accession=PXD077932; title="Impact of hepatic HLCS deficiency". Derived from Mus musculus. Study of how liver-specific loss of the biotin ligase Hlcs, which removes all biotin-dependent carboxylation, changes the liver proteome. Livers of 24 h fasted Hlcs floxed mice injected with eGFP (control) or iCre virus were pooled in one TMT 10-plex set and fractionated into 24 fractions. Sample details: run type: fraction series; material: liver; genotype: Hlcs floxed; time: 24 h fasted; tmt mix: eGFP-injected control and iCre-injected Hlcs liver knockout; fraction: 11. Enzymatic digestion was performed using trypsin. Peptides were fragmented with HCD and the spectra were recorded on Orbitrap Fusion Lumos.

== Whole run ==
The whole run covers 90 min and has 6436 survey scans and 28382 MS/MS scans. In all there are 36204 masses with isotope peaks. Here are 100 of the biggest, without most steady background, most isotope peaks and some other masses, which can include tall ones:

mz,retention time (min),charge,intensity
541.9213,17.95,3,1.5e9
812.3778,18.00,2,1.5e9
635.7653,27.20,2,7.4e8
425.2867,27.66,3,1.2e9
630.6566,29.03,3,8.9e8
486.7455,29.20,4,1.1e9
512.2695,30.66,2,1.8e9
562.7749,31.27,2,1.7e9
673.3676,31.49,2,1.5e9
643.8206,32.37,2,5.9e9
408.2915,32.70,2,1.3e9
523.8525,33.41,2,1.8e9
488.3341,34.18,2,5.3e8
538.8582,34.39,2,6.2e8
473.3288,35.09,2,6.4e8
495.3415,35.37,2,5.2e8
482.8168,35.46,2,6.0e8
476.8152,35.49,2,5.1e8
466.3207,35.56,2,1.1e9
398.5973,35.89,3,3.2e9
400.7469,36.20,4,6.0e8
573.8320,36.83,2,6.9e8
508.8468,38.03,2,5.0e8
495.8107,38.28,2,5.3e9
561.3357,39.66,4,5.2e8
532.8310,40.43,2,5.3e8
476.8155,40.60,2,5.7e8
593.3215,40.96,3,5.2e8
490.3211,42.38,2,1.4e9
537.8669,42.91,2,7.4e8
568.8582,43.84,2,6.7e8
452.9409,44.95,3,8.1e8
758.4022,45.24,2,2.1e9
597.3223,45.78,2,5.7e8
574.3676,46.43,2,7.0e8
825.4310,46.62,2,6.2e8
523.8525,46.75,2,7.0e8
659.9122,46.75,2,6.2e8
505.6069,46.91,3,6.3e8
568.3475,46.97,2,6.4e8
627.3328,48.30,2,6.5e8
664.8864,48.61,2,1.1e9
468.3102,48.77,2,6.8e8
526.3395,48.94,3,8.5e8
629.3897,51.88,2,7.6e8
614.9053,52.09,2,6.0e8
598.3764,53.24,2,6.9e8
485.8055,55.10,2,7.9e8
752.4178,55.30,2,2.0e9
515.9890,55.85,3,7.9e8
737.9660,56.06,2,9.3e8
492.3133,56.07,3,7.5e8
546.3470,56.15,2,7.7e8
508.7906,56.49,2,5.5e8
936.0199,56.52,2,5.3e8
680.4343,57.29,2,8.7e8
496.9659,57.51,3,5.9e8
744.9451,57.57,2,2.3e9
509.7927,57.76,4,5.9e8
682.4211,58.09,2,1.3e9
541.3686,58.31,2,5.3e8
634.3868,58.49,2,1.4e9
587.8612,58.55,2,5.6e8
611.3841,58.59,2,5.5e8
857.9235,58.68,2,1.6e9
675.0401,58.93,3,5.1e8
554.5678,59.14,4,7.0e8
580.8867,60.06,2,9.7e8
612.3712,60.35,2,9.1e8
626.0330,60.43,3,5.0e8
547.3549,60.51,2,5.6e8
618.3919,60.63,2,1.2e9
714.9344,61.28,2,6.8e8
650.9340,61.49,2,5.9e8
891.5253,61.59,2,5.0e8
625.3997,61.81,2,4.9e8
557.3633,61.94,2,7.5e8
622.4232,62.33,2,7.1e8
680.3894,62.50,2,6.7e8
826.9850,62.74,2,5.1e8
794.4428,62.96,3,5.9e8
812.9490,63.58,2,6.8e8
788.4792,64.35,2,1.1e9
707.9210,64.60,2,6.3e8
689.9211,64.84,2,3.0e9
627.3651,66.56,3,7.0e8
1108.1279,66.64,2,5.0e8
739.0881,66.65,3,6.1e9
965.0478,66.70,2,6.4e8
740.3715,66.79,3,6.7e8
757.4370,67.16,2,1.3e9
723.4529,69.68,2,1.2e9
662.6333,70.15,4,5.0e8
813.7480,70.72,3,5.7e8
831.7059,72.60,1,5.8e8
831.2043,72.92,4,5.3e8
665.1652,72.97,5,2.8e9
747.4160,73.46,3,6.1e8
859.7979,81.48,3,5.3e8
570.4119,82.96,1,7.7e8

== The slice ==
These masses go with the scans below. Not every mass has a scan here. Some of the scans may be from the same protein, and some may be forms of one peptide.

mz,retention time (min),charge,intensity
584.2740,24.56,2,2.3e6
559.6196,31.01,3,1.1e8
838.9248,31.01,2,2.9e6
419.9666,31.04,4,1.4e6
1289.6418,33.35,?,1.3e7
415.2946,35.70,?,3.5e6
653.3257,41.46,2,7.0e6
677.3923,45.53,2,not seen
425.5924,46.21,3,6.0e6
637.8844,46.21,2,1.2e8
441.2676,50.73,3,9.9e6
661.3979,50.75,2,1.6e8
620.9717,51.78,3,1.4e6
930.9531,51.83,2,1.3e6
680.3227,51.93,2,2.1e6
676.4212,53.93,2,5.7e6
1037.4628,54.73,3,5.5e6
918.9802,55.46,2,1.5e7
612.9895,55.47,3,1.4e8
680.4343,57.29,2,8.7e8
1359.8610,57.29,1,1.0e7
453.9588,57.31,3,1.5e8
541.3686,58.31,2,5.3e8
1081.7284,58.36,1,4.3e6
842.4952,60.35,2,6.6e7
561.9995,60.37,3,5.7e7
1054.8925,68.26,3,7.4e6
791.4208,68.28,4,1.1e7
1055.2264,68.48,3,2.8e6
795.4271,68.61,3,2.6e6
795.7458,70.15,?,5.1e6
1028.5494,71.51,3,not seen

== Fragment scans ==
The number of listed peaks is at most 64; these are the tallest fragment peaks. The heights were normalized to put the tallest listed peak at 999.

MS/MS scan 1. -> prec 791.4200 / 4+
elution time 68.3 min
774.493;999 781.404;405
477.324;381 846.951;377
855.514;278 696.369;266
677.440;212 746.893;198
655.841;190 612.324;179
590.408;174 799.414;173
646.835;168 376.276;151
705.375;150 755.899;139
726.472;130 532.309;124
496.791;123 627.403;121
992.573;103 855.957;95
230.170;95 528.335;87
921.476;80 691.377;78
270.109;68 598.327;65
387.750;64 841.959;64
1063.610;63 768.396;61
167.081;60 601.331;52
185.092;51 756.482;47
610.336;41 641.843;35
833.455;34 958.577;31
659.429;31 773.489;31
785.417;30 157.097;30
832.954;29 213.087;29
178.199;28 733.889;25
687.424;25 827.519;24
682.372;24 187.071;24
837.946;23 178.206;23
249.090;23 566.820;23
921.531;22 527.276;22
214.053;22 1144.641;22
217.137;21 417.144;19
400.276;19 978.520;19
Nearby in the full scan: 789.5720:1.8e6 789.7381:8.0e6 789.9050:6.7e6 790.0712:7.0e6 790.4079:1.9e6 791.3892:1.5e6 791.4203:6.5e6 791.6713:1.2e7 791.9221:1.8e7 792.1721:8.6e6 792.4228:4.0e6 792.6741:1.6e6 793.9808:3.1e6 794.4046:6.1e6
Ranking:
#1 [+229.1629]-GLQVVEHAC[+57.0215]SVTSLMLGETM[+15.9949]PSITK[+229.1629]	95%
Assignments: 157.097 is internal-PS-CO; 167.081 is internal-PS-H2O; 185.092 is internal-PS; 187.071 is internal-GE; 230.170 is tag ion; 249.090 is internal-TM[+15.9949]; 376.276 is y1; 387.750 is y5++; 400.276 is b2; 477.324 is y2; 496.791 is b7++; 528.335 is b3; 532.309 is b8++; 590.408 is y3; 612.324 is b9++; 627.403 is b4; 646.835 is b10-H2O++; 655.841 is b10++; 659.429 is y4-H2O; 677.440 is y4; 696.369 is b11-H2O++; 705.375 is b11++; 726.472 is b5; 746.893 is b12-H2O++; 755.899 is b12++; 756.482 is y5-H2O; 774.493 is y5; 799.414 is b13++; 827.519 is a6; 846.951 is b14-H2O++; 855.514 is b6; 855.957 is b14++; 921.476 is b15++; 921.531 is y6; 958.577 is y7-CH4SO; 992.573 is b7; 1063.610 is b8; 1144.641 is y9-CH4SO

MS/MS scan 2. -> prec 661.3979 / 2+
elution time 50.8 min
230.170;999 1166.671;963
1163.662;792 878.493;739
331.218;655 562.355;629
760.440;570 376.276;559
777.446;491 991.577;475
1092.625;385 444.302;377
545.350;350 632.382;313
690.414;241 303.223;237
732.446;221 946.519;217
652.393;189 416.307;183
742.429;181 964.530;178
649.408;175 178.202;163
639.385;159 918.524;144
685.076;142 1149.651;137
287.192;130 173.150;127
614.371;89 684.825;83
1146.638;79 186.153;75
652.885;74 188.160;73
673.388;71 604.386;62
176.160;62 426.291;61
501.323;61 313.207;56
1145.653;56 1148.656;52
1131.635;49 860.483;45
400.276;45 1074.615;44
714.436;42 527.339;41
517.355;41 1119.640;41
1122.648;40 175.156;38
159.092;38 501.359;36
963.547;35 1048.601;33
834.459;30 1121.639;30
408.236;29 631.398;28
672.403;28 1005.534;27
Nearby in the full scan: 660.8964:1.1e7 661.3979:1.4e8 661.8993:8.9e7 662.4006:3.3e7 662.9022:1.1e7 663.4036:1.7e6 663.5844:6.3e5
Ranking:
#1 [+229.1629]-TITSQWK[+229.1629]	98%
Assignments: 159.092 is imm(W); 230.170 is tag ion; 303.223 is a1; 331.218 is b1; 376.276 is y1; 416.307 is a2; 426.291 is b2-H2O; 444.302 is b2; 517.355 is a3; 527.339 is b3-H2O; 545.350 is b3; 562.355 is y2; 604.386 is a4; 614.371 is b4-H2O; 632.382 is b4; 652.393 is precursor-H2O++; 652.885 is precursor-NH3++; 672.403 is y3-H2O; 673.388 is y3-NH3; 690.414 is y3; 732.446 is a5; 742.429 is b5-H2O; 760.440 is b5; 777.446 is y4; 860.483 is y5-H2O; 878.493 is y5; 918.524 is a6; 946.519 is b6; 991.577 is y6

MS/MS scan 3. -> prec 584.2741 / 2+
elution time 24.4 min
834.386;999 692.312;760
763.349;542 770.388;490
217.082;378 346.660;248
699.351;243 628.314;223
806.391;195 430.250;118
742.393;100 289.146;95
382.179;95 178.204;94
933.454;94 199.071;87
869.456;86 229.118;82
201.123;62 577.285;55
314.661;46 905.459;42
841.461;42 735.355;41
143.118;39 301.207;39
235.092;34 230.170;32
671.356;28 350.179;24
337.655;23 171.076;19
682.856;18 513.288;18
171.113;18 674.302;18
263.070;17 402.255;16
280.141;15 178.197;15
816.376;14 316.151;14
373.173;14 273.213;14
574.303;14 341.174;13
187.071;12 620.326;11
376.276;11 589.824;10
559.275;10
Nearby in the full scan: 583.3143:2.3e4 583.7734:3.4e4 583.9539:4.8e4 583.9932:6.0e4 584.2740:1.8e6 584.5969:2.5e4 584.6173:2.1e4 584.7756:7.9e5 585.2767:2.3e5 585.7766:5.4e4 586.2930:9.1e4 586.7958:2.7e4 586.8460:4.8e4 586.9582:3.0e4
Ranking:
#1 [+229.1629]-AEM[+15.9949]DAAVES	99%
Assignments: 143.118 is internal-AV-CO; 171.113 is internal-AV; 187.071 is internal-DA; 201.123 is internal-VE-CO; 217.082 is y2-H2O; 229.118 is internal-VE; 230.170 is tag ion; 235.092 is y2; 263.070 is internal-M[+15.9949]D; 273.213 is a1; 301.207 is b1; 316.151 is y3-H2O; 402.255 is a2; 430.250 is b2; 513.288 is b3-CH4SO; 559.275 is b3-H2O; 577.285 is b3; 628.314 is b4-CH4SO; 674.302 is b4-H2O; 692.312 is b4; 699.351 is b5-CH4SO; 735.355 is a5; 763.349 is b5; 770.388 is b6-CH4SO; 806.391 is a6; 816.376 is b6-H2O; 834.386 is b6; 869.456 is b7-CH4SO; 905.459 is a7; 933.454 is b7

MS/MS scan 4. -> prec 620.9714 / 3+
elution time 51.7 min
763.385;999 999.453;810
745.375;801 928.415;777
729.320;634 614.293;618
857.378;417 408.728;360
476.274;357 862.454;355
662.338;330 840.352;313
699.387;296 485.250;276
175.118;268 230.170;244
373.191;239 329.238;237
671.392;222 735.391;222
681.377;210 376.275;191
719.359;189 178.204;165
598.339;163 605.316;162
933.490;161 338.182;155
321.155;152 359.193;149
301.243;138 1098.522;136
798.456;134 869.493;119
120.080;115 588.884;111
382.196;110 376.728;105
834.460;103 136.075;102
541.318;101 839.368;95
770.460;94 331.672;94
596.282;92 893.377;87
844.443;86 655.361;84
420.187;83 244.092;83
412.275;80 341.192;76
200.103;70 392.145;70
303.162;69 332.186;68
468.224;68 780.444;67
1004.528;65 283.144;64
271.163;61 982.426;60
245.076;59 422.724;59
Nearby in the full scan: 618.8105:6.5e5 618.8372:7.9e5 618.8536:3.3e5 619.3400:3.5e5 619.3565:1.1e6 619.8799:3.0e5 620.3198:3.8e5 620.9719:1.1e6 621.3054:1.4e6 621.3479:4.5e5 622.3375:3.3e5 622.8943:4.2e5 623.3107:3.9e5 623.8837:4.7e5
Ranking:
#1 [+229.1629]-VM[+15.9949]EGTVAAQDEFYR	99%
Assignments: 120.080 is imm(F); 136.075 is imm(Y); 175.118 is y1; 200.103 is internal-AQ; 230.170 is tag ion; 244.092 is internal-QD; 245.076 is internal-DE; 301.243 is a1; 321.155 is y2-NH3; 329.238 is b1; 338.182 is y2; 392.145 is internal-DEF; 412.275 is b2-CH4SO; 420.187 is y6-H2O++; 468.224 is y3-NH3; 476.274 is b2; 485.250 is y3; 541.318 is b3-CH4SO; 596.282 is y4-H2O; 598.339 is b4-CH4SO; 605.316 is b3; 614.293 is y4; 662.338 is b4; 699.387 is b5-CH4SO; 729.320 is y5; 735.391 is a5; 745.375 is b5-H2O; 763.385 is b5; 798.456 is b6-CH4SO; 834.460 is a6; 839.368 is y6-H2O; 840.352 is y6-NH3; 844.443 is b6-H2O; 857.378 is y6; 862.454 is b6; 869.493 is b7-CH4SO; 928.415 is y7; 933.490 is b7; 982.426 is y8-NH3; 999.453 is y8; 1004.528 is b8; 1098.522 is y9

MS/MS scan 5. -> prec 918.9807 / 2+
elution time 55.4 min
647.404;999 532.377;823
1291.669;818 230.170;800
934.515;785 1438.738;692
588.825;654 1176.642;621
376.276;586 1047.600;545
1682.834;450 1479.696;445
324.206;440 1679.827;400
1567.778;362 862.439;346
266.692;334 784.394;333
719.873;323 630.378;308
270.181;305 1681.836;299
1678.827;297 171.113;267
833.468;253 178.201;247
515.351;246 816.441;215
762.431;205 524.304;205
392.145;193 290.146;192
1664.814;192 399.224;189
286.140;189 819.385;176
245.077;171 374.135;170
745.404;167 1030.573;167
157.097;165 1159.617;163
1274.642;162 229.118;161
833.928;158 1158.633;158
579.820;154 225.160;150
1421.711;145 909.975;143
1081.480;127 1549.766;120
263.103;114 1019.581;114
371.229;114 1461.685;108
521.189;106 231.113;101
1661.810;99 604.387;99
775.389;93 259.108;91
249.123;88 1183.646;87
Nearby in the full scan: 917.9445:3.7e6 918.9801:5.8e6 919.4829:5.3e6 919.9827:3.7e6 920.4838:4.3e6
Ranking:
#1 LGVEFDEITADDRK[+229.1629]	99%
Assignments: 157.097 is internal-GV; 171.113 is b2; 229.118 is internal-VE; 230.170 is tag ion; 245.077 is internal-DE; 263.103 is internal-FD; 270.181 is b3; 286.140 is internal-GVE; 371.229 is a4; 374.135 is internal-EFD-H2O; 376.276 is y1; 392.145 is internal-EFD; 399.224 is b4; 515.351 is y2-NH3; 521.189 is internal-EFDE; 524.304 is y7++; 532.377 is y2; 579.820 is y8-H2O++; 588.825 is y8++; 630.378 is y3-NH3; 647.404 is y3; 719.873 is y10++; 745.404 is y4-NH3; 762.431 is y4; 775.389 is y11-H2O++; 784.394 is y11++; 816.441 is y5-NH3; 833.468 is y5; 833.928 is y12++; 862.439 is y13++; 909.975 is precursor-H2O++; 934.515 is y6; 1030.573 is y7-NH3; 1047.600 is y7; 1158.633 is y8-H2O; 1159.617 is y8-NH3; 1176.642 is y8; 1274.642 is y9-NH3; 1291.669 is y9; 1421.711 is y10-NH3; 1438.738 is y10; 1461.685 is b13; 1549.766 is y11-H2O; 1567.778 is y11

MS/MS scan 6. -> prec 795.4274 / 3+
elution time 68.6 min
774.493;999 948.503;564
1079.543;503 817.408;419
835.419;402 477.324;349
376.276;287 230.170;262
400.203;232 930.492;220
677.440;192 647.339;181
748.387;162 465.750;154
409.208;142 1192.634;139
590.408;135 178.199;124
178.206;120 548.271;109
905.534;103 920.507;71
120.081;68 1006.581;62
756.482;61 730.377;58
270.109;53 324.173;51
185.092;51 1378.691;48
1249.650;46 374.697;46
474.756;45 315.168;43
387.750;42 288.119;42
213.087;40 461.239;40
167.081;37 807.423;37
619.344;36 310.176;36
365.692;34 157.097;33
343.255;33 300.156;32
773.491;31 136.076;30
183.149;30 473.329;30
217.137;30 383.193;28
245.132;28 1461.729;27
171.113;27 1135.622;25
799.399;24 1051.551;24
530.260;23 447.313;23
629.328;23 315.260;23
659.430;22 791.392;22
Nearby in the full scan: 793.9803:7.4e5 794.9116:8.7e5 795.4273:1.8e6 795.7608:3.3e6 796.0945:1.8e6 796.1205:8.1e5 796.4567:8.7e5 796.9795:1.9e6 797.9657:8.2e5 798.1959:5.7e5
Compared with scan 1, the neutral mass is about 778.39 Da lighter. Recurring here: scan 1's y1, y2, y3, y4, y5 and y5++.
Ranking:
#1 [+229.1629]-AC[+57.0215]SVTSLMLGETMPSITK[+229.1629]	99%
Assignments: 157.097 is internal-PS-CO; 167.081 is internal-PS-H2O; 171.113 is internal-LG; 185.092 is internal-PS; 217.137 is internal-LM-CO; 230.170 is tag ion; 245.132 is internal-LM; 270.109 is internal-GET-H2O; 288.119 is internal-GET; 300.156 is internal-LGE; 376.276 is y1; 387.750 is y5++; 461.239 is b2; 477.324 is y2; 530.260 is b3-H2O; 548.271 is b3; 590.408 is y3; 619.344 is a4; 629.328 is b4-H2O; 647.339 is b4; 659.430 is y4-H2O; 677.440 is y4; 730.377 is b5-H2O; 748.387 is b5; 756.482 is y5-H2O; 774.493 is y5; 807.423 is a6; 817.408 is b6-H2O; 835.419 is b6; 905.534 is y6; 920.507 is a7; 930.492 is b7-H2O; 948.503 is b7; 1006.581 is y7; 1051.551 is a8; 1079.543 is b8; 1135.622 is y8; 1192.634 is b9; 1249.650 is b10; 1378.691 is b11; 1461.729 is b12-H2O

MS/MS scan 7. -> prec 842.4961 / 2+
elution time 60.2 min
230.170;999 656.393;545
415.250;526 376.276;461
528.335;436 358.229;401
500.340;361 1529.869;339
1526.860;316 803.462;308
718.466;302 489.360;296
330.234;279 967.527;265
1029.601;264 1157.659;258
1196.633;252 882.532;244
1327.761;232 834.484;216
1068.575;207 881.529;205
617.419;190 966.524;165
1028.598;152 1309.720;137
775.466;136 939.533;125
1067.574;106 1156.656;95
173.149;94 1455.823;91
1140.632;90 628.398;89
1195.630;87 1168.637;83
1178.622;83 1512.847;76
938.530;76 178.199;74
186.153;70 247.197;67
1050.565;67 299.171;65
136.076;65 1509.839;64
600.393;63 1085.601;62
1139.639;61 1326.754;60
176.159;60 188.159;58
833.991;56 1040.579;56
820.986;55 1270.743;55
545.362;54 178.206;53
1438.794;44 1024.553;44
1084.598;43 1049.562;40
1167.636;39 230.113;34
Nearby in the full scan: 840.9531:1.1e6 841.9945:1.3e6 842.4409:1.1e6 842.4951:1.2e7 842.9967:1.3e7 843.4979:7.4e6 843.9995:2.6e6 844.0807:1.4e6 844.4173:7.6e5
Ranking:
#1 [+229.1629]-QGIQFYTQLK[+229.1629]	99%
Assignments: 136.076 is imm(Y); 230.113 is internal-TQ; 230.170 is tag ion; 299.171 is internal-GIQ; 330.234 is a1; 358.229 is b1; 376.276 is y1; 415.250 is b2; 489.360 is y2; 500.340 is a3; 528.335 is b3; 600.393 is y3-NH3; 617.419 is y3; 628.398 is a4; 656.393 is b4; 718.466 is y4; 775.466 is a5; 803.462 is b5; 881.529 is y5; 938.530 is a6; 966.524 is b6; 1028.598 is y6; 1049.562 is b7-H2O; 1067.574 is b7; 1139.639 is y7-NH3; 1156.656 is y7; 1167.636 is a8; 1195.630 is b8; 1326.754 is y9

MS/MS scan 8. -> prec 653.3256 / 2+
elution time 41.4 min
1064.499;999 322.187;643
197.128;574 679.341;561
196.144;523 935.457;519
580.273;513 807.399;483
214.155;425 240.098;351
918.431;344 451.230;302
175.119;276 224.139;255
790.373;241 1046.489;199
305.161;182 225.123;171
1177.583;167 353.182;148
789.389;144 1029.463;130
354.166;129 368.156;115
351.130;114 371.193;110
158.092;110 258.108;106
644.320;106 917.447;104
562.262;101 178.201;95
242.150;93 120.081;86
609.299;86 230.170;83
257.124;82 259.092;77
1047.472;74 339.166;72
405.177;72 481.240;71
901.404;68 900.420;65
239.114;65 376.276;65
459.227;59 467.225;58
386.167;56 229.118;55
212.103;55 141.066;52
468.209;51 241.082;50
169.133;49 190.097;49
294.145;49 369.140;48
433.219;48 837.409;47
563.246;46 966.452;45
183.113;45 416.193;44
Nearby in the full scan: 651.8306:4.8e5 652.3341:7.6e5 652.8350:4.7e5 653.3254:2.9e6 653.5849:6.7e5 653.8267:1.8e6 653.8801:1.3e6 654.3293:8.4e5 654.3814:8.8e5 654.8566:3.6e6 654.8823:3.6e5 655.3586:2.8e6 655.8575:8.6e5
Ranking:
#1 QLEQQVEEFR	99%
Assignments: 120.081 is imm(F); 158.092 is y1-NH3; 175.119 is y1; 214.155 is a2; 224.139 is b2-H2O; 225.123 is b2-NH3; 229.118 is internal-VE; 240.098 is internal-EQ-H2O; 241.082 is internal-EE-H2O; 242.150 is b2; 257.124 is internal-QQ; 258.108 is internal-EQ; 259.092 is internal-EE; 305.161 is y2-NH3; 322.187 is y2; 353.182 is b3-H2O; 354.166 is b3-NH3; 368.156 is internal-EQQ-H2O; 371.193 is b3; 386.167 is internal-EQQ; 433.219 is y3-H2O; 451.230 is y3; 459.227 is y7-H2O++; 481.240 is b4-H2O; 562.262 is y4-H2O; 563.246 is y4-NH3; 580.273 is y4; 609.299 is b5-H2O; 644.320 is precursor-H2O++; 679.341 is y5; 789.389 is y6-H2O; 790.373 is y6-NH3; 807.399 is y6; 837.409 is b7-H2O; 917.447 is y7-H2O; 918.431 is y7-NH3; 935.457 is y7; 966.452 is b8-H2O; 1046.489 is y8-H2O; 1047.472 is y8-NH3; 1064.499 is y8; 1177.583 is y9

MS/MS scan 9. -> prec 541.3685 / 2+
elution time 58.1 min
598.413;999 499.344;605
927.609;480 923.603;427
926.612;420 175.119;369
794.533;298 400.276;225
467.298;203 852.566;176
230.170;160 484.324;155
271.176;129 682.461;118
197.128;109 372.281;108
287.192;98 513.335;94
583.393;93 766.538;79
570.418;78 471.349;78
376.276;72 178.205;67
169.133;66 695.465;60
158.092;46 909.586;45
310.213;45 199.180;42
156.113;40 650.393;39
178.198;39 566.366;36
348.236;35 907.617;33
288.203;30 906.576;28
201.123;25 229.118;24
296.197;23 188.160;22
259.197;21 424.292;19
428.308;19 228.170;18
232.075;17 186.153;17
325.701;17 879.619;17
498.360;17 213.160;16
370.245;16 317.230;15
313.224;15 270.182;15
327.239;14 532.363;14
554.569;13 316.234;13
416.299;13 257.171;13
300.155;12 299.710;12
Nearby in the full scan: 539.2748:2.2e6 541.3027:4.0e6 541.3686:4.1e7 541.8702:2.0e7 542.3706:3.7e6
Ranking:
#1 [+229.1629]-GLVVPVIR	99%
Assignments: 158.092 is y1-NH3; 169.133 is internal-VP-CO; 175.119 is y1; 197.128 is internal-VP; 213.160 is internal-LV; 230.170 is tag ion; 259.197 is a1; 271.176 is y2-NH3; 287.192 is b1; 288.203 is y2; 296.197 is internal-VVP; 310.213 is internal-PVI; 370.245 is y3-NH3; 372.281 is a2; 400.276 is b2; 467.298 is y4-NH3; 471.349 is a3; 484.324 is y4; 499.344 is b3; 532.363 is precursor-H2O++; 566.366 is y5-NH3; 570.418 is a4; 583.393 is y5; 598.413 is b4; 682.461 is y6; 695.465 is b5; 766.538 is a6; 794.533 is b6; 879.619 is a7; 907.617 is b7

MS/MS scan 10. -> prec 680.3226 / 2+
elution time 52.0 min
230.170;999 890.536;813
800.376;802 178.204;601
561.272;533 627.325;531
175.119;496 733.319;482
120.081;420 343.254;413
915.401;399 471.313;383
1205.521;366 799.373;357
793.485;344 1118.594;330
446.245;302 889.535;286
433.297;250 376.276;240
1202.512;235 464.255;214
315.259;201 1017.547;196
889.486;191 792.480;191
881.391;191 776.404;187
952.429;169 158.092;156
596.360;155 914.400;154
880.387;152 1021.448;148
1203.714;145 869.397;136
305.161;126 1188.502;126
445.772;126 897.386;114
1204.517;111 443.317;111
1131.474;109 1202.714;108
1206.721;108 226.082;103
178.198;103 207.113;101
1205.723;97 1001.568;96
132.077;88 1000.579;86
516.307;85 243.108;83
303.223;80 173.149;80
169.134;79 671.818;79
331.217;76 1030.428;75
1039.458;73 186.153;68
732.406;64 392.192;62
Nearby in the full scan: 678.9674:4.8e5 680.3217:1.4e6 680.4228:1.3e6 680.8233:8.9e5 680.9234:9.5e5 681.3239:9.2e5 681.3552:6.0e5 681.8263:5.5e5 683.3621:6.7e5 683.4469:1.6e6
Ranking:
#1 [+229.1629]-TDN[+0.9840]GDFASFR	99%
Assignments: 120.081 is imm(F); 158.092 is y1-NH3; 175.119 is y1; 230.170 is tag ion; 303.223 is a1; 305.161 is y2-NH3; 331.217 is b1; 392.192 is y3-NH3; 446.245 is b2; 561.272 is b3; 627.325 is y5; 733.319 is b5; 799.373 is y7; 880.387 is b6; 914.400 is y8

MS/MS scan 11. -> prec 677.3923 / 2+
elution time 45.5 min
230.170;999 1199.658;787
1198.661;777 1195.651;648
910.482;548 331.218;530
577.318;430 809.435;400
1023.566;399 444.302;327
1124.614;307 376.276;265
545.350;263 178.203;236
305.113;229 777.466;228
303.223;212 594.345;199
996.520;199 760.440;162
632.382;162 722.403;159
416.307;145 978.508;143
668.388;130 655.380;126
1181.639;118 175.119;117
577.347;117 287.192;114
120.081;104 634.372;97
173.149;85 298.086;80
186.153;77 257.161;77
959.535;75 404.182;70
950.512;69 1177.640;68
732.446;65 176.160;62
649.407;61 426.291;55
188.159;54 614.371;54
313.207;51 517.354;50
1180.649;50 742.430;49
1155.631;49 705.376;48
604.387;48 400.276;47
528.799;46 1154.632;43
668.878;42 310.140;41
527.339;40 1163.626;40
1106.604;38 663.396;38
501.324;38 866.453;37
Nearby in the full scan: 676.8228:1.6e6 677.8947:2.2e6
Compared with scan 2, the neutral mass is about 31.99 Da heavier. Recurring here: scan 2's b1, b2, b3, b4, b5 and y1. Moved by the same mass: that scan's b6 to 978.508, y2 to 594.345, y3 to 722.403, y4 to 809.435, y5 to 910.482.
Ranking:
#1 [+229.1629]-TITSQW[+31.9898]K[+229.1629]	90%
Assignments: 230.170 is tag ion; 303.223 is a1; 331.218 is b1; 376.276 is y1; 416.307 is a2; 426.291 is b2-H2O; 444.302 is b2; 517.354 is a3; 527.339 is b3-H2O; 545.350 is b3; 577.318 is y2-NH3; 594.345 is y2; 604.387 is a4; 614.371 is b4-H2O; 632.382 is b4; 668.388 is precursor-H2O++; 668.878 is precursor-NH3++; 705.376 is y3-NH3; 722.403 is y3; 732.446 is a5; 742.430 is b5-H2O; 760.440 is b5; 809.435 is y4; 910.482 is y5; 950.512 is a6; 978.508 is b6; 1023.566 is y6

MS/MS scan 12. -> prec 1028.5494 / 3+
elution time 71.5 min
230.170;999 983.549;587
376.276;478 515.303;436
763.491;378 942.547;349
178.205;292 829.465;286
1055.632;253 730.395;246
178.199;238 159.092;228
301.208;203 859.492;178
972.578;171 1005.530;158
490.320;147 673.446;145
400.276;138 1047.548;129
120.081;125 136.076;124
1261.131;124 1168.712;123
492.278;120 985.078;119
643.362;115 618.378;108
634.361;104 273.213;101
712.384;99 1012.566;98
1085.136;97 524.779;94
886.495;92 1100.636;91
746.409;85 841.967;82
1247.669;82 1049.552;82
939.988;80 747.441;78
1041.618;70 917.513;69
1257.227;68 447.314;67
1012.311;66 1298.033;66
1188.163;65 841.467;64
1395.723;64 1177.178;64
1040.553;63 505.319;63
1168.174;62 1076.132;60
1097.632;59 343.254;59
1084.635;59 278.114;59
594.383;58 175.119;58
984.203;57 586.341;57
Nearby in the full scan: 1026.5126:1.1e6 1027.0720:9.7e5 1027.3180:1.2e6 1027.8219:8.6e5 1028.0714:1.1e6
Ranking:
#1 [+229.1629]-IVC[+57.0215]SGLLQASSSNLISGSVM[+15.9949]SIEEK[+229.1629]	90%
Assignments: 230.170 is tag ion; 343.254 is b1; 376.276 is y1; 505.319 is y2; 634.361 is y3; 746.409 is b5; 747.441 is y4; 859.492 is b6; 917.513 is y6-CH4SO; 972.578 is b7; 1100.636 is b8; 1247.669 is y10-CH4SO

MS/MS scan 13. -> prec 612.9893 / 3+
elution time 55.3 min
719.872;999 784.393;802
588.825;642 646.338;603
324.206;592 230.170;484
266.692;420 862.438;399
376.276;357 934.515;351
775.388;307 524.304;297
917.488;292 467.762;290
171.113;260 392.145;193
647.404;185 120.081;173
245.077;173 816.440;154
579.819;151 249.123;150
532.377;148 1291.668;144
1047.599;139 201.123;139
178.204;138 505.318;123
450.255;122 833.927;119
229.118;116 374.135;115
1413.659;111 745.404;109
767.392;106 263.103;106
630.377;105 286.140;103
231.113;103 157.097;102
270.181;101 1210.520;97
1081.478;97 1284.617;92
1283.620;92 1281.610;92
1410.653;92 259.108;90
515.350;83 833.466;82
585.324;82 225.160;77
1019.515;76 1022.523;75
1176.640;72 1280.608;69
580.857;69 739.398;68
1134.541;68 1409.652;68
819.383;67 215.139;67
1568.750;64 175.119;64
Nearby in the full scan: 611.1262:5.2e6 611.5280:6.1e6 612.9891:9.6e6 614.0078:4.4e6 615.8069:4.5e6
The same neutral mass as scan 5, at another charge and at about the same time. Shared peaks include that scan's y7++, y8, y8++, y9, y10++, y11++, y12++ and y13++.
Ranking:
#1 LGVEFDEITADDRK[+229.1629]	99%
Assignments: 120.081 is imm(F); 157.097 is internal-GV; 171.113 is b2; 201.123 is internal-VE-CO; 215.139 is internal-IT; 229.118 is internal-VE; 230.170 is tag ion; 245.077 is internal-DE; 263.103 is internal-FD; 266.692 is y2++; 270.181 is b3; 286.140 is internal-GVE; 324.206 is y3++; 374.135 is internal-EFD-H2O; 376.276 is y1; 392.145 is internal-EFD; 467.762 is y6++; 515.350 is y2-NH3; 524.304 is y7++; 532.377 is y2; 579.819 is y8-H2O++; 588.825 is y8++; 630.377 is y3-NH3; 646.338 is y9++; 647.404 is y3; 719.872 is y10++; 745.404 is y4-NH3; 775.388 is y11-H2O++; 784.393 is y11++; 816.440 is y5-NH3; 833.466 is y5; 833.927 is y12++; 862.438 is y13++; 917.488 is y6-NH3; 934.515 is y6; 1047.599 is y7; 1176.640 is y8; 1291.668 is y9

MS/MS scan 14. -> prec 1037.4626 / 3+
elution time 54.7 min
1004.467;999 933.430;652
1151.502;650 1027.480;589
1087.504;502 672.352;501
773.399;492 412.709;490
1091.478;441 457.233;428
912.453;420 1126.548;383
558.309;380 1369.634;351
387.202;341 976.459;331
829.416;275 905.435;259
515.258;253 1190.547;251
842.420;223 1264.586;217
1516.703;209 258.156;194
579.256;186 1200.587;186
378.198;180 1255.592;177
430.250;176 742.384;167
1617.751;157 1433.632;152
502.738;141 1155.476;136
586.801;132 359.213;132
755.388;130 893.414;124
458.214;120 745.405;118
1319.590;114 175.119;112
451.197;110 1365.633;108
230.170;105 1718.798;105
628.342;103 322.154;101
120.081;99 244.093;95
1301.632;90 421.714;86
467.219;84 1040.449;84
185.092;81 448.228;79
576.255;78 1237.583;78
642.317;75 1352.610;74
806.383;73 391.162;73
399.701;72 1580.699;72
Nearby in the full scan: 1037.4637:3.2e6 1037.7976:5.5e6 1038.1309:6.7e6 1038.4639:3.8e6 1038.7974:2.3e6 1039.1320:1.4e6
Ranking:
#1 [+229.1629]-EAQNTC[+57.0215]AM[+15.9949]LTTFNEVDM[+31.9898]SNIQEMR	45%
#2 [+229.1629]-EAQNTC[+57.0215]AM[+15.9949]LTTFNEVDMSNIQEM[+31.9898]R	35%
#3 something unlisted	20%
Assignments (first sequence): 120.081 is imm(F); 175.119 is y1; 230.170 is tag ion; 359.213 is b1; 391.162 is internal-FNE; 430.250 is b2; 558.309 is b3; 672.352 is b4; 745.405 is a5; 755.388 is b5-H2O; 773.399 is b5; 905.435 is a6; 933.430 is b6; 1004.467 is b7; 1040.449 is y8; 1087.504 is b8-CH4SO; 1151.502 is b8; 1155.476 is y9; 1200.587 is b9-CH4SO; 1264.586 is b9; 1301.632 is b10-CH4SO; 1365.633 is b10

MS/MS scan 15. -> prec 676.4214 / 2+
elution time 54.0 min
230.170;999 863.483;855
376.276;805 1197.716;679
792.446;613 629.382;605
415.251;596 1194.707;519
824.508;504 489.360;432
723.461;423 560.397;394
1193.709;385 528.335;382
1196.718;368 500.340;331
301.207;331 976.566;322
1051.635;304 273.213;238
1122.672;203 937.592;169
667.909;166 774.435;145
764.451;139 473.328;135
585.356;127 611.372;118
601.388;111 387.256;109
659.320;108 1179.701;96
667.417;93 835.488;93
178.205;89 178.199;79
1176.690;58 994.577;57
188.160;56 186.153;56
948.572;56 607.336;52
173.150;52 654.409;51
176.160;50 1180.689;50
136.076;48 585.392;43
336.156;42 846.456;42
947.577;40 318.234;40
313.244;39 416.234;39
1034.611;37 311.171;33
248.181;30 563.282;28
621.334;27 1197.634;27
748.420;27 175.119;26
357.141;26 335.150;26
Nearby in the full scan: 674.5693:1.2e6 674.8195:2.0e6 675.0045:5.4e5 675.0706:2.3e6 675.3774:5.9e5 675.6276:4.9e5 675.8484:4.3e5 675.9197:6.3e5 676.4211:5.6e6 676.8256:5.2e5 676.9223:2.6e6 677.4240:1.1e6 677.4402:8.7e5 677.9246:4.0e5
Ranking:
#1 [+229.1629]-ANLTYAIK[+229.1629]	99%
Assignments: 136.076 is imm(Y); 230.170 is tag ion; 273.213 is a1; 301.207 is b1; 336.156 is internal-TYA; 376.276 is y1; 387.256 is a2; 415.251 is b2; 489.360 is y2; 500.340 is a3; 528.335 is b3; 560.397 is y3; 601.388 is a4; 611.372 is b4-H2O; 629.382 is b4; 667.417 is precursor-H2O++; 667.909 is precursor-NH3++; 723.461 is y4; 764.451 is a5; 774.435 is b5-H2O; 792.446 is b5; 824.508 is y5; 835.488 is a6; 846.456 is b6-NH3; 863.483 is b6; 937.592 is y6; 948.572 is a7; 976.566 is b7; 1034.611 is y7-NH3; 1051.635 is y7

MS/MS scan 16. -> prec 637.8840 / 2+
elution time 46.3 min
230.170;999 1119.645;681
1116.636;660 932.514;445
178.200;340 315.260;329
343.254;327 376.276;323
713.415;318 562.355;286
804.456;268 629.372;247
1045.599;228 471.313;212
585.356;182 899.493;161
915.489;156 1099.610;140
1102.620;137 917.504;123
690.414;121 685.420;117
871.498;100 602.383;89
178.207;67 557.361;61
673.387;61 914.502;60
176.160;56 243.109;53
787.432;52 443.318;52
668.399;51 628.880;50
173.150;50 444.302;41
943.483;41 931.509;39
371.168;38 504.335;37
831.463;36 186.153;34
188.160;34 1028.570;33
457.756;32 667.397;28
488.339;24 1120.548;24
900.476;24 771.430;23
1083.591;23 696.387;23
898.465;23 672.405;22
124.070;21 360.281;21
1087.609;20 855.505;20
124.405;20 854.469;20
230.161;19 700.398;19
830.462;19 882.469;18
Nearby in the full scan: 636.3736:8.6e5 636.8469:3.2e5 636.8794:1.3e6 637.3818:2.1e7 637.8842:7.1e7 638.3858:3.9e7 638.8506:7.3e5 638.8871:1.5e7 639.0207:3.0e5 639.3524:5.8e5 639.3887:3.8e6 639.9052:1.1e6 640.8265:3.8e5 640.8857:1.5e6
Ranking:
#1 [+229.1629]-IQHYAGK[+229.1629]	98%
Assignments: 230.170 is tag ion; 315.260 is a1; 343.254 is b1; 376.276 is y1; 443.318 is a2; 471.313 is b2; 504.335 is y3; 628.880 is precursor-H2O++; 629.372 is precursor-NH3++; 667.397 is y4; 771.430 is b4; 787.432 is y5-NH3; 804.456 is y5; 871.498 is a6; 882.469 is b6-NH3; 899.493 is b6; 915.489 is y6-NH3; 932.514 is y6

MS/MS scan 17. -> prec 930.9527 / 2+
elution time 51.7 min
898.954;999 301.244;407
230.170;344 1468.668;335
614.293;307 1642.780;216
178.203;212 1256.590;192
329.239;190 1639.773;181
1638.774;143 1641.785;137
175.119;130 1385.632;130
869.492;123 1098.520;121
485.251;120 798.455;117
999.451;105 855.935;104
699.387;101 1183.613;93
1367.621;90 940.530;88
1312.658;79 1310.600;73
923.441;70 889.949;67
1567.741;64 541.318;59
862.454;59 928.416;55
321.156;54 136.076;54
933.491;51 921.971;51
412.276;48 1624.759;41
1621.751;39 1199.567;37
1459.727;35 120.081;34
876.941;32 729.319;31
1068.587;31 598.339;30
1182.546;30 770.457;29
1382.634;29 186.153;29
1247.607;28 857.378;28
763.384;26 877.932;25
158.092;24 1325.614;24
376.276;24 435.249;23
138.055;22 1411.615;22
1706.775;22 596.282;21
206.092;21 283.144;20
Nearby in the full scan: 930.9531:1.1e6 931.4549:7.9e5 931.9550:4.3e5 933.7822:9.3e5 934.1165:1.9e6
The same neutral mass as scan 4, in a different charge state and at about the same time. The peaks in common include that scan's y1, y3, y4, y5, y6, y7, y8 and y9.
Ranking:
#1 [+229.1629]-VM[+15.9949]EGTVAAQDEFYR	99%
Assignments: 120.081 is imm(F); 136.076 is imm(Y); 158.092 is y1-NH3; 175.119 is y1; 230.170 is tag ion; 301.244 is a1; 321.156 is y2-NH3; 329.239 is b1; 412.276 is b2-CH4SO; 485.251 is y3; 541.318 is b3-CH4SO; 596.282 is y4-H2O; 598.339 is b4-CH4SO; 614.293 is y4; 699.387 is b5-CH4SO; 729.319 is y5; 763.384 is b5; 798.455 is b6-CH4SO; 857.378 is y6; 862.454 is b6; 869.492 is b7-CH4SO; 898.954 is precursor-CH4SO++; 928.416 is y7; 933.491 is b7; 940.530 is b8-CH4SO; 999.451 is y8; 1068.587 is b9-CH4SO; 1098.520 is y9; 1182.546 is y10-NH3; 1183.613 is b10-CH4SO; 1199.567 is y10; 1247.607 is b10; 1256.590 is y11; 1312.658 is b11-CH4SO; 1367.621 is y12-H2O; 1385.632 is y12; 1459.727 is b12-CH4SO; 1468.668 is y13-CH4SO

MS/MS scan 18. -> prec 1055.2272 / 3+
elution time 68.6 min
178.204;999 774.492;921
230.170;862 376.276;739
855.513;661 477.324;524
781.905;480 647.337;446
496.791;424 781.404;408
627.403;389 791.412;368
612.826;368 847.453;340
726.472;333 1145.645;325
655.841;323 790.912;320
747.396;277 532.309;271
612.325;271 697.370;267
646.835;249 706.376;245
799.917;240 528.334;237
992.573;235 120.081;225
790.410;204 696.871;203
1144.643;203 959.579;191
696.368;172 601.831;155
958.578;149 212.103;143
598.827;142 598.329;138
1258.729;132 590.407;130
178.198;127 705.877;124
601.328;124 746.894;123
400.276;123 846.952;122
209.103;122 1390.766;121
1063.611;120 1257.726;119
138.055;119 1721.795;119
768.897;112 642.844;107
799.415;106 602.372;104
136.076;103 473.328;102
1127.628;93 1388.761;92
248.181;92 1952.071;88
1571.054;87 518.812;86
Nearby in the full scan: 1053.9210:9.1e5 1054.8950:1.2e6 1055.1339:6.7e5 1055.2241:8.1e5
Ranking:
#1 [+229.1629]-GLQVVEHAC[+57.0215]SVTSLMLGETM[+15.9949]PSITK[+229.1629] via the M+1 peak	60%
#2 [+229.1629]-GLQVVEHAC[+57.0215]SVTSLM[+15.9949]LGETMPSITK[+229.1629] via the M+1 peak	35%
Assignments (first sequence): 209.103 is internal-HA; 230.170 is tag ion; 376.276 is y1; 400.276 is b2; 477.324 is y2; 496.791 is b7++; 528.334 is b3; 532.309 is b8++; 590.407 is y3; 612.325 is b9++; 612.826 is b9++ isotope; 627.403 is b4; 646.835 is b10-H2O++; 647.337 is b10-H2O++ isotope; 655.841 is b10++; 696.368 is b11-H2O++; 696.871 is b11-H2O++ isotope; 697.370 is b11-H2O++ 2nd isotope; 726.472 is b5; 746.894 is b12-H2O++; 747.396 is b12-H2O++ isotope; 774.492 is y5; 790.410 is b13-H2O++; 790.912 is b13-H2O++ isotope; 791.412 is b13-H2O++ 2nd isotope; 799.415 is b13++; 799.917 is b13++ isotope; 846.952 is b14-H2O++; 847.453 is b14-H2O++ isotope; 855.513 is b6; 958.578 is y7-CH4SO; 959.579 is y7-CH4SO isotope; 992.573 is b7; 1063.611 is b8; 1144.643 is y9-CH4SO; 1145.645 is y9-CH4SO isotope; 1257.726 is y10-CH4SO; 1258.729 is y10-CH4SO isotope; 1388.761 is y11-CH4SO

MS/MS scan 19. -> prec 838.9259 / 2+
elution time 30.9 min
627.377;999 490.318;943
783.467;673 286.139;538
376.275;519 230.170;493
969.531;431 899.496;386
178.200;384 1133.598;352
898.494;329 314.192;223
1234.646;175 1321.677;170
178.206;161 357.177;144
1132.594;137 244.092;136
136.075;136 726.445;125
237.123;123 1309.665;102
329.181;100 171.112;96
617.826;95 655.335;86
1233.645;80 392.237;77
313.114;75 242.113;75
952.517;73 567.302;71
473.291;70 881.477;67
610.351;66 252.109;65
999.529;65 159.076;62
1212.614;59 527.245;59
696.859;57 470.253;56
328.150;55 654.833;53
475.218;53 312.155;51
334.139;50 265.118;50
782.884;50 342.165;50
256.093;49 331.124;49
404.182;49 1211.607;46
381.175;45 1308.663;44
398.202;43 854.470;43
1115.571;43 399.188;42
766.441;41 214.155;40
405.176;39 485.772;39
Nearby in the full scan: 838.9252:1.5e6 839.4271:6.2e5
Ranking:
#1 LGDASTYADGVHNK[+229.1629]	99%
Assignments: 136.075 is imm(Y); 159.076 is internal-AS; 171.112 is b2; 230.170 is tag ion; 237.123 is internal-TY-CO; 244.092 is internal-GDA; 252.109 is internal-HN; 265.118 is internal-TY; 286.139 is b3; 329.181 is a4; 331.124 is internal-GDAS; 357.177 is b4; 376.275 is y1; 473.291 is y2-NH3; 490.318 is y2; 527.245 is b6-H2O; 610.351 is y3-NH3; 627.377 is y3; 726.445 is y4; 766.441 is y5-NH3; 783.467 is y5; 898.494 is y6; 969.531 is y7; 1115.571 is y8-NH3; 1132.594 is y8; 1233.645 is y9

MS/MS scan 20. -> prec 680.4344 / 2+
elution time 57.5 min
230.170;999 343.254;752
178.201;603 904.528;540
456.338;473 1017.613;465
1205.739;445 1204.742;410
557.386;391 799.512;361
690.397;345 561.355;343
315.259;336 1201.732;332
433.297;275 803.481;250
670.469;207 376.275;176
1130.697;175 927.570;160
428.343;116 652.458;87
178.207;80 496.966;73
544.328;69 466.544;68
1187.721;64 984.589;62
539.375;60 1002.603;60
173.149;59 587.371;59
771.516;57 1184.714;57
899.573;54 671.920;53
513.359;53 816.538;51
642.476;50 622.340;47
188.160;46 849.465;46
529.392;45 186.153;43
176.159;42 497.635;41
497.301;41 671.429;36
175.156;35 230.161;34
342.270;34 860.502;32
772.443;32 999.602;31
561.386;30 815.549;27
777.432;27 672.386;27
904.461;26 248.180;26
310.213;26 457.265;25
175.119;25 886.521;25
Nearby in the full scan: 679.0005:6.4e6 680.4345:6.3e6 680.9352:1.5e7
Ranking:
#1 [+229.1629]-LITLEQGK[+229.1629]	99%
Assignments: 230.170 is tag ion; 315.259 is a1; 343.254 is b1; 376.275 is y1; 428.343 is a2; 433.297 is y2; 456.338 is b2; 457.265 is internal-ITLE; 529.392 is a3; 539.375 is b3-H2O; 544.328 is y3-NH3; 557.386 is b3; 561.355 is y3; 642.476 is a4; 652.458 is b4-H2O; 670.469 is b4; 671.429 is precursor-H2O++; 671.920 is precursor-NH3++; 672.386 is y4-H2O; 690.397 is y4; 771.516 is a5; 799.512 is b5; 803.481 is y5; 886.521 is y6-H2O; 899.573 is a6; 904.528 is y6; 927.570 is b6; 984.589 is b7; 999.602 is y7-H2O; 1017.613 is y7

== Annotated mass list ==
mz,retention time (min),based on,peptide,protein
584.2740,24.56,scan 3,[+229.1629]-AEM[+15.9949]DAAVES,Aldh6a1
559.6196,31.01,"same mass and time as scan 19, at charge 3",LGDASTYADGVHNK[+229.1629],Apoa4
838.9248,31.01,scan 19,LGDASTYADGVHNK[+229.1629],Apoa4
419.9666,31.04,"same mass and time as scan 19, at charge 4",LGDASTYADGVHNK[+229.1629],Apoa4
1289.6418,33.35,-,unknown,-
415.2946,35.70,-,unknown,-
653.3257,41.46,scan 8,QLEQQVEEFR,Apoa4
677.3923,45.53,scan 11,[+229.1629]-TITSQW[+31.9898]K[+229.1629],Aldh6a1 (or a close relative)
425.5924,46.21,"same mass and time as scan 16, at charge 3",[+229.1629]-IQHYAGK[+229.1629],Myo1b
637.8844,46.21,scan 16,[+229.1629]-IQHYAGK[+229.1629],Myo1b
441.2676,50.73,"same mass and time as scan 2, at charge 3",[+229.1629]-TITSQWK[+229.1629],Aldh6a1 (or a close relative)
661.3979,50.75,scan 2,[+229.1629]-TITSQWK[+229.1629],Aldh6a1 (or a close relative)
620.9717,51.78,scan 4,[+229.1629]-VM[+15.9949]EGTVAAQDEFYR,Csk
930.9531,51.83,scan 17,[+229.1629]-VM[+15.9949]EGTVAAQDEFYR,Csk
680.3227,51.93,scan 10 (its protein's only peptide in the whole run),[+229.1629]-TDN[+0.9840]GDFASFR,Hrg (rests on one peptide)
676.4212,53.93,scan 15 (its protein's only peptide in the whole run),[+229.1629]-ANLTYAIK[+229.1629],Eif2b1 (rests on one peptide)
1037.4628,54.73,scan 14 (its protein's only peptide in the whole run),[+229.1629]-EAQNTC[+57.0215]AM[+15.9949]LTTFNEVDM[+31.9898]SNIQEMR (site uncertain),Dlst (rests on one peptide)
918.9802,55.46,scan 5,LGVEFDEITADDRK[+229.1629],Fabp4
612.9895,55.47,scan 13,LGVEFDEITADDRK[+229.1629],Fabp4
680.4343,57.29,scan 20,[+229.1629]-LITLEQGK[+229.1629],Aldh6a1
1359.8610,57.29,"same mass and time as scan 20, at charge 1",[+229.1629]-LITLEQGK[+229.1629],Aldh6a1
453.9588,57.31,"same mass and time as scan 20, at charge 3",[+229.1629]-LITLEQGK[+229.1629],Aldh6a1
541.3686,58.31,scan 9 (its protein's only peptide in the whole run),[+229.1629]-GLVVPVIR,Dlst (rests on one peptide)
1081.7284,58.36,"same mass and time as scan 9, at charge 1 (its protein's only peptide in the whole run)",[+229.1629]-GLVVPVIR,Dlst (rests on one peptide)
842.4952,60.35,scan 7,[+229.1629]-QGIQFYTQLK[+229.1629],Aldh6a1
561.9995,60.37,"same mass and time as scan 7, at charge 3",[+229.1629]-QGIQFYTQLK[+229.1629],Aldh6a1
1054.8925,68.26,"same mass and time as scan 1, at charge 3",[+229.1629]-GLQVVEHAC[+57.0215]SVTSLMLGETM[+15.9949]PSITK[+229.1629],Aldh6a1
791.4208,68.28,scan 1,[+229.1629]-GLQVVEHAC[+57.0215]SVTSLMLGETM[+15.9949]PSITK[+229.1629],Aldh6a1
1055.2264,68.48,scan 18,[+229.1629]-GLQVVEHAC[+57.0215]SVTSLMLGETM[+15.9949]PSITK[+229.1629] via the M+1 peak (site uncertain),Aldh6a1
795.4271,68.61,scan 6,[+229.1629]-AC[+57.0215]SVTSLMLGETMPSITK[+229.1629],Aldh6a1
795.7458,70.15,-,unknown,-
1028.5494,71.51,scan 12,[+229.1629]-IVC[+57.0215]SGLLQASSSNLISGSVM[+15.9949]SIEEK[+229.1629],Pcyox1

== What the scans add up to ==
- Scans 1, 2, 3, 6, 7, 11, 18 and 20: 6 peptides of Methylmalonate-semialdehyde/malonate-semialdehyde dehydrogenase [acylating], mitochondrial (Aldh6a1, Q9EQ20). These scans cover residues 77-85, 122-129, 141-165 and 501-517 of its 535 residues. 1 of the peptides could also come from a close relative.
- Scans 8 and 19: 2 peptides of Apolipoprotein A-IV (Apoa4, P06728). These scans cover residues 66-79 and 295-304 of its 395 residues.
- Scans 9 and 14: 2 peptides of Dihydrolipoyllysine-residue succinyltransferase component of 2-oxoglutarate dehydrogenase complex, mitochondrial (Dlst, Q9D2G2). These scans cover residues 241-264 and 327-334 of its 454 residues.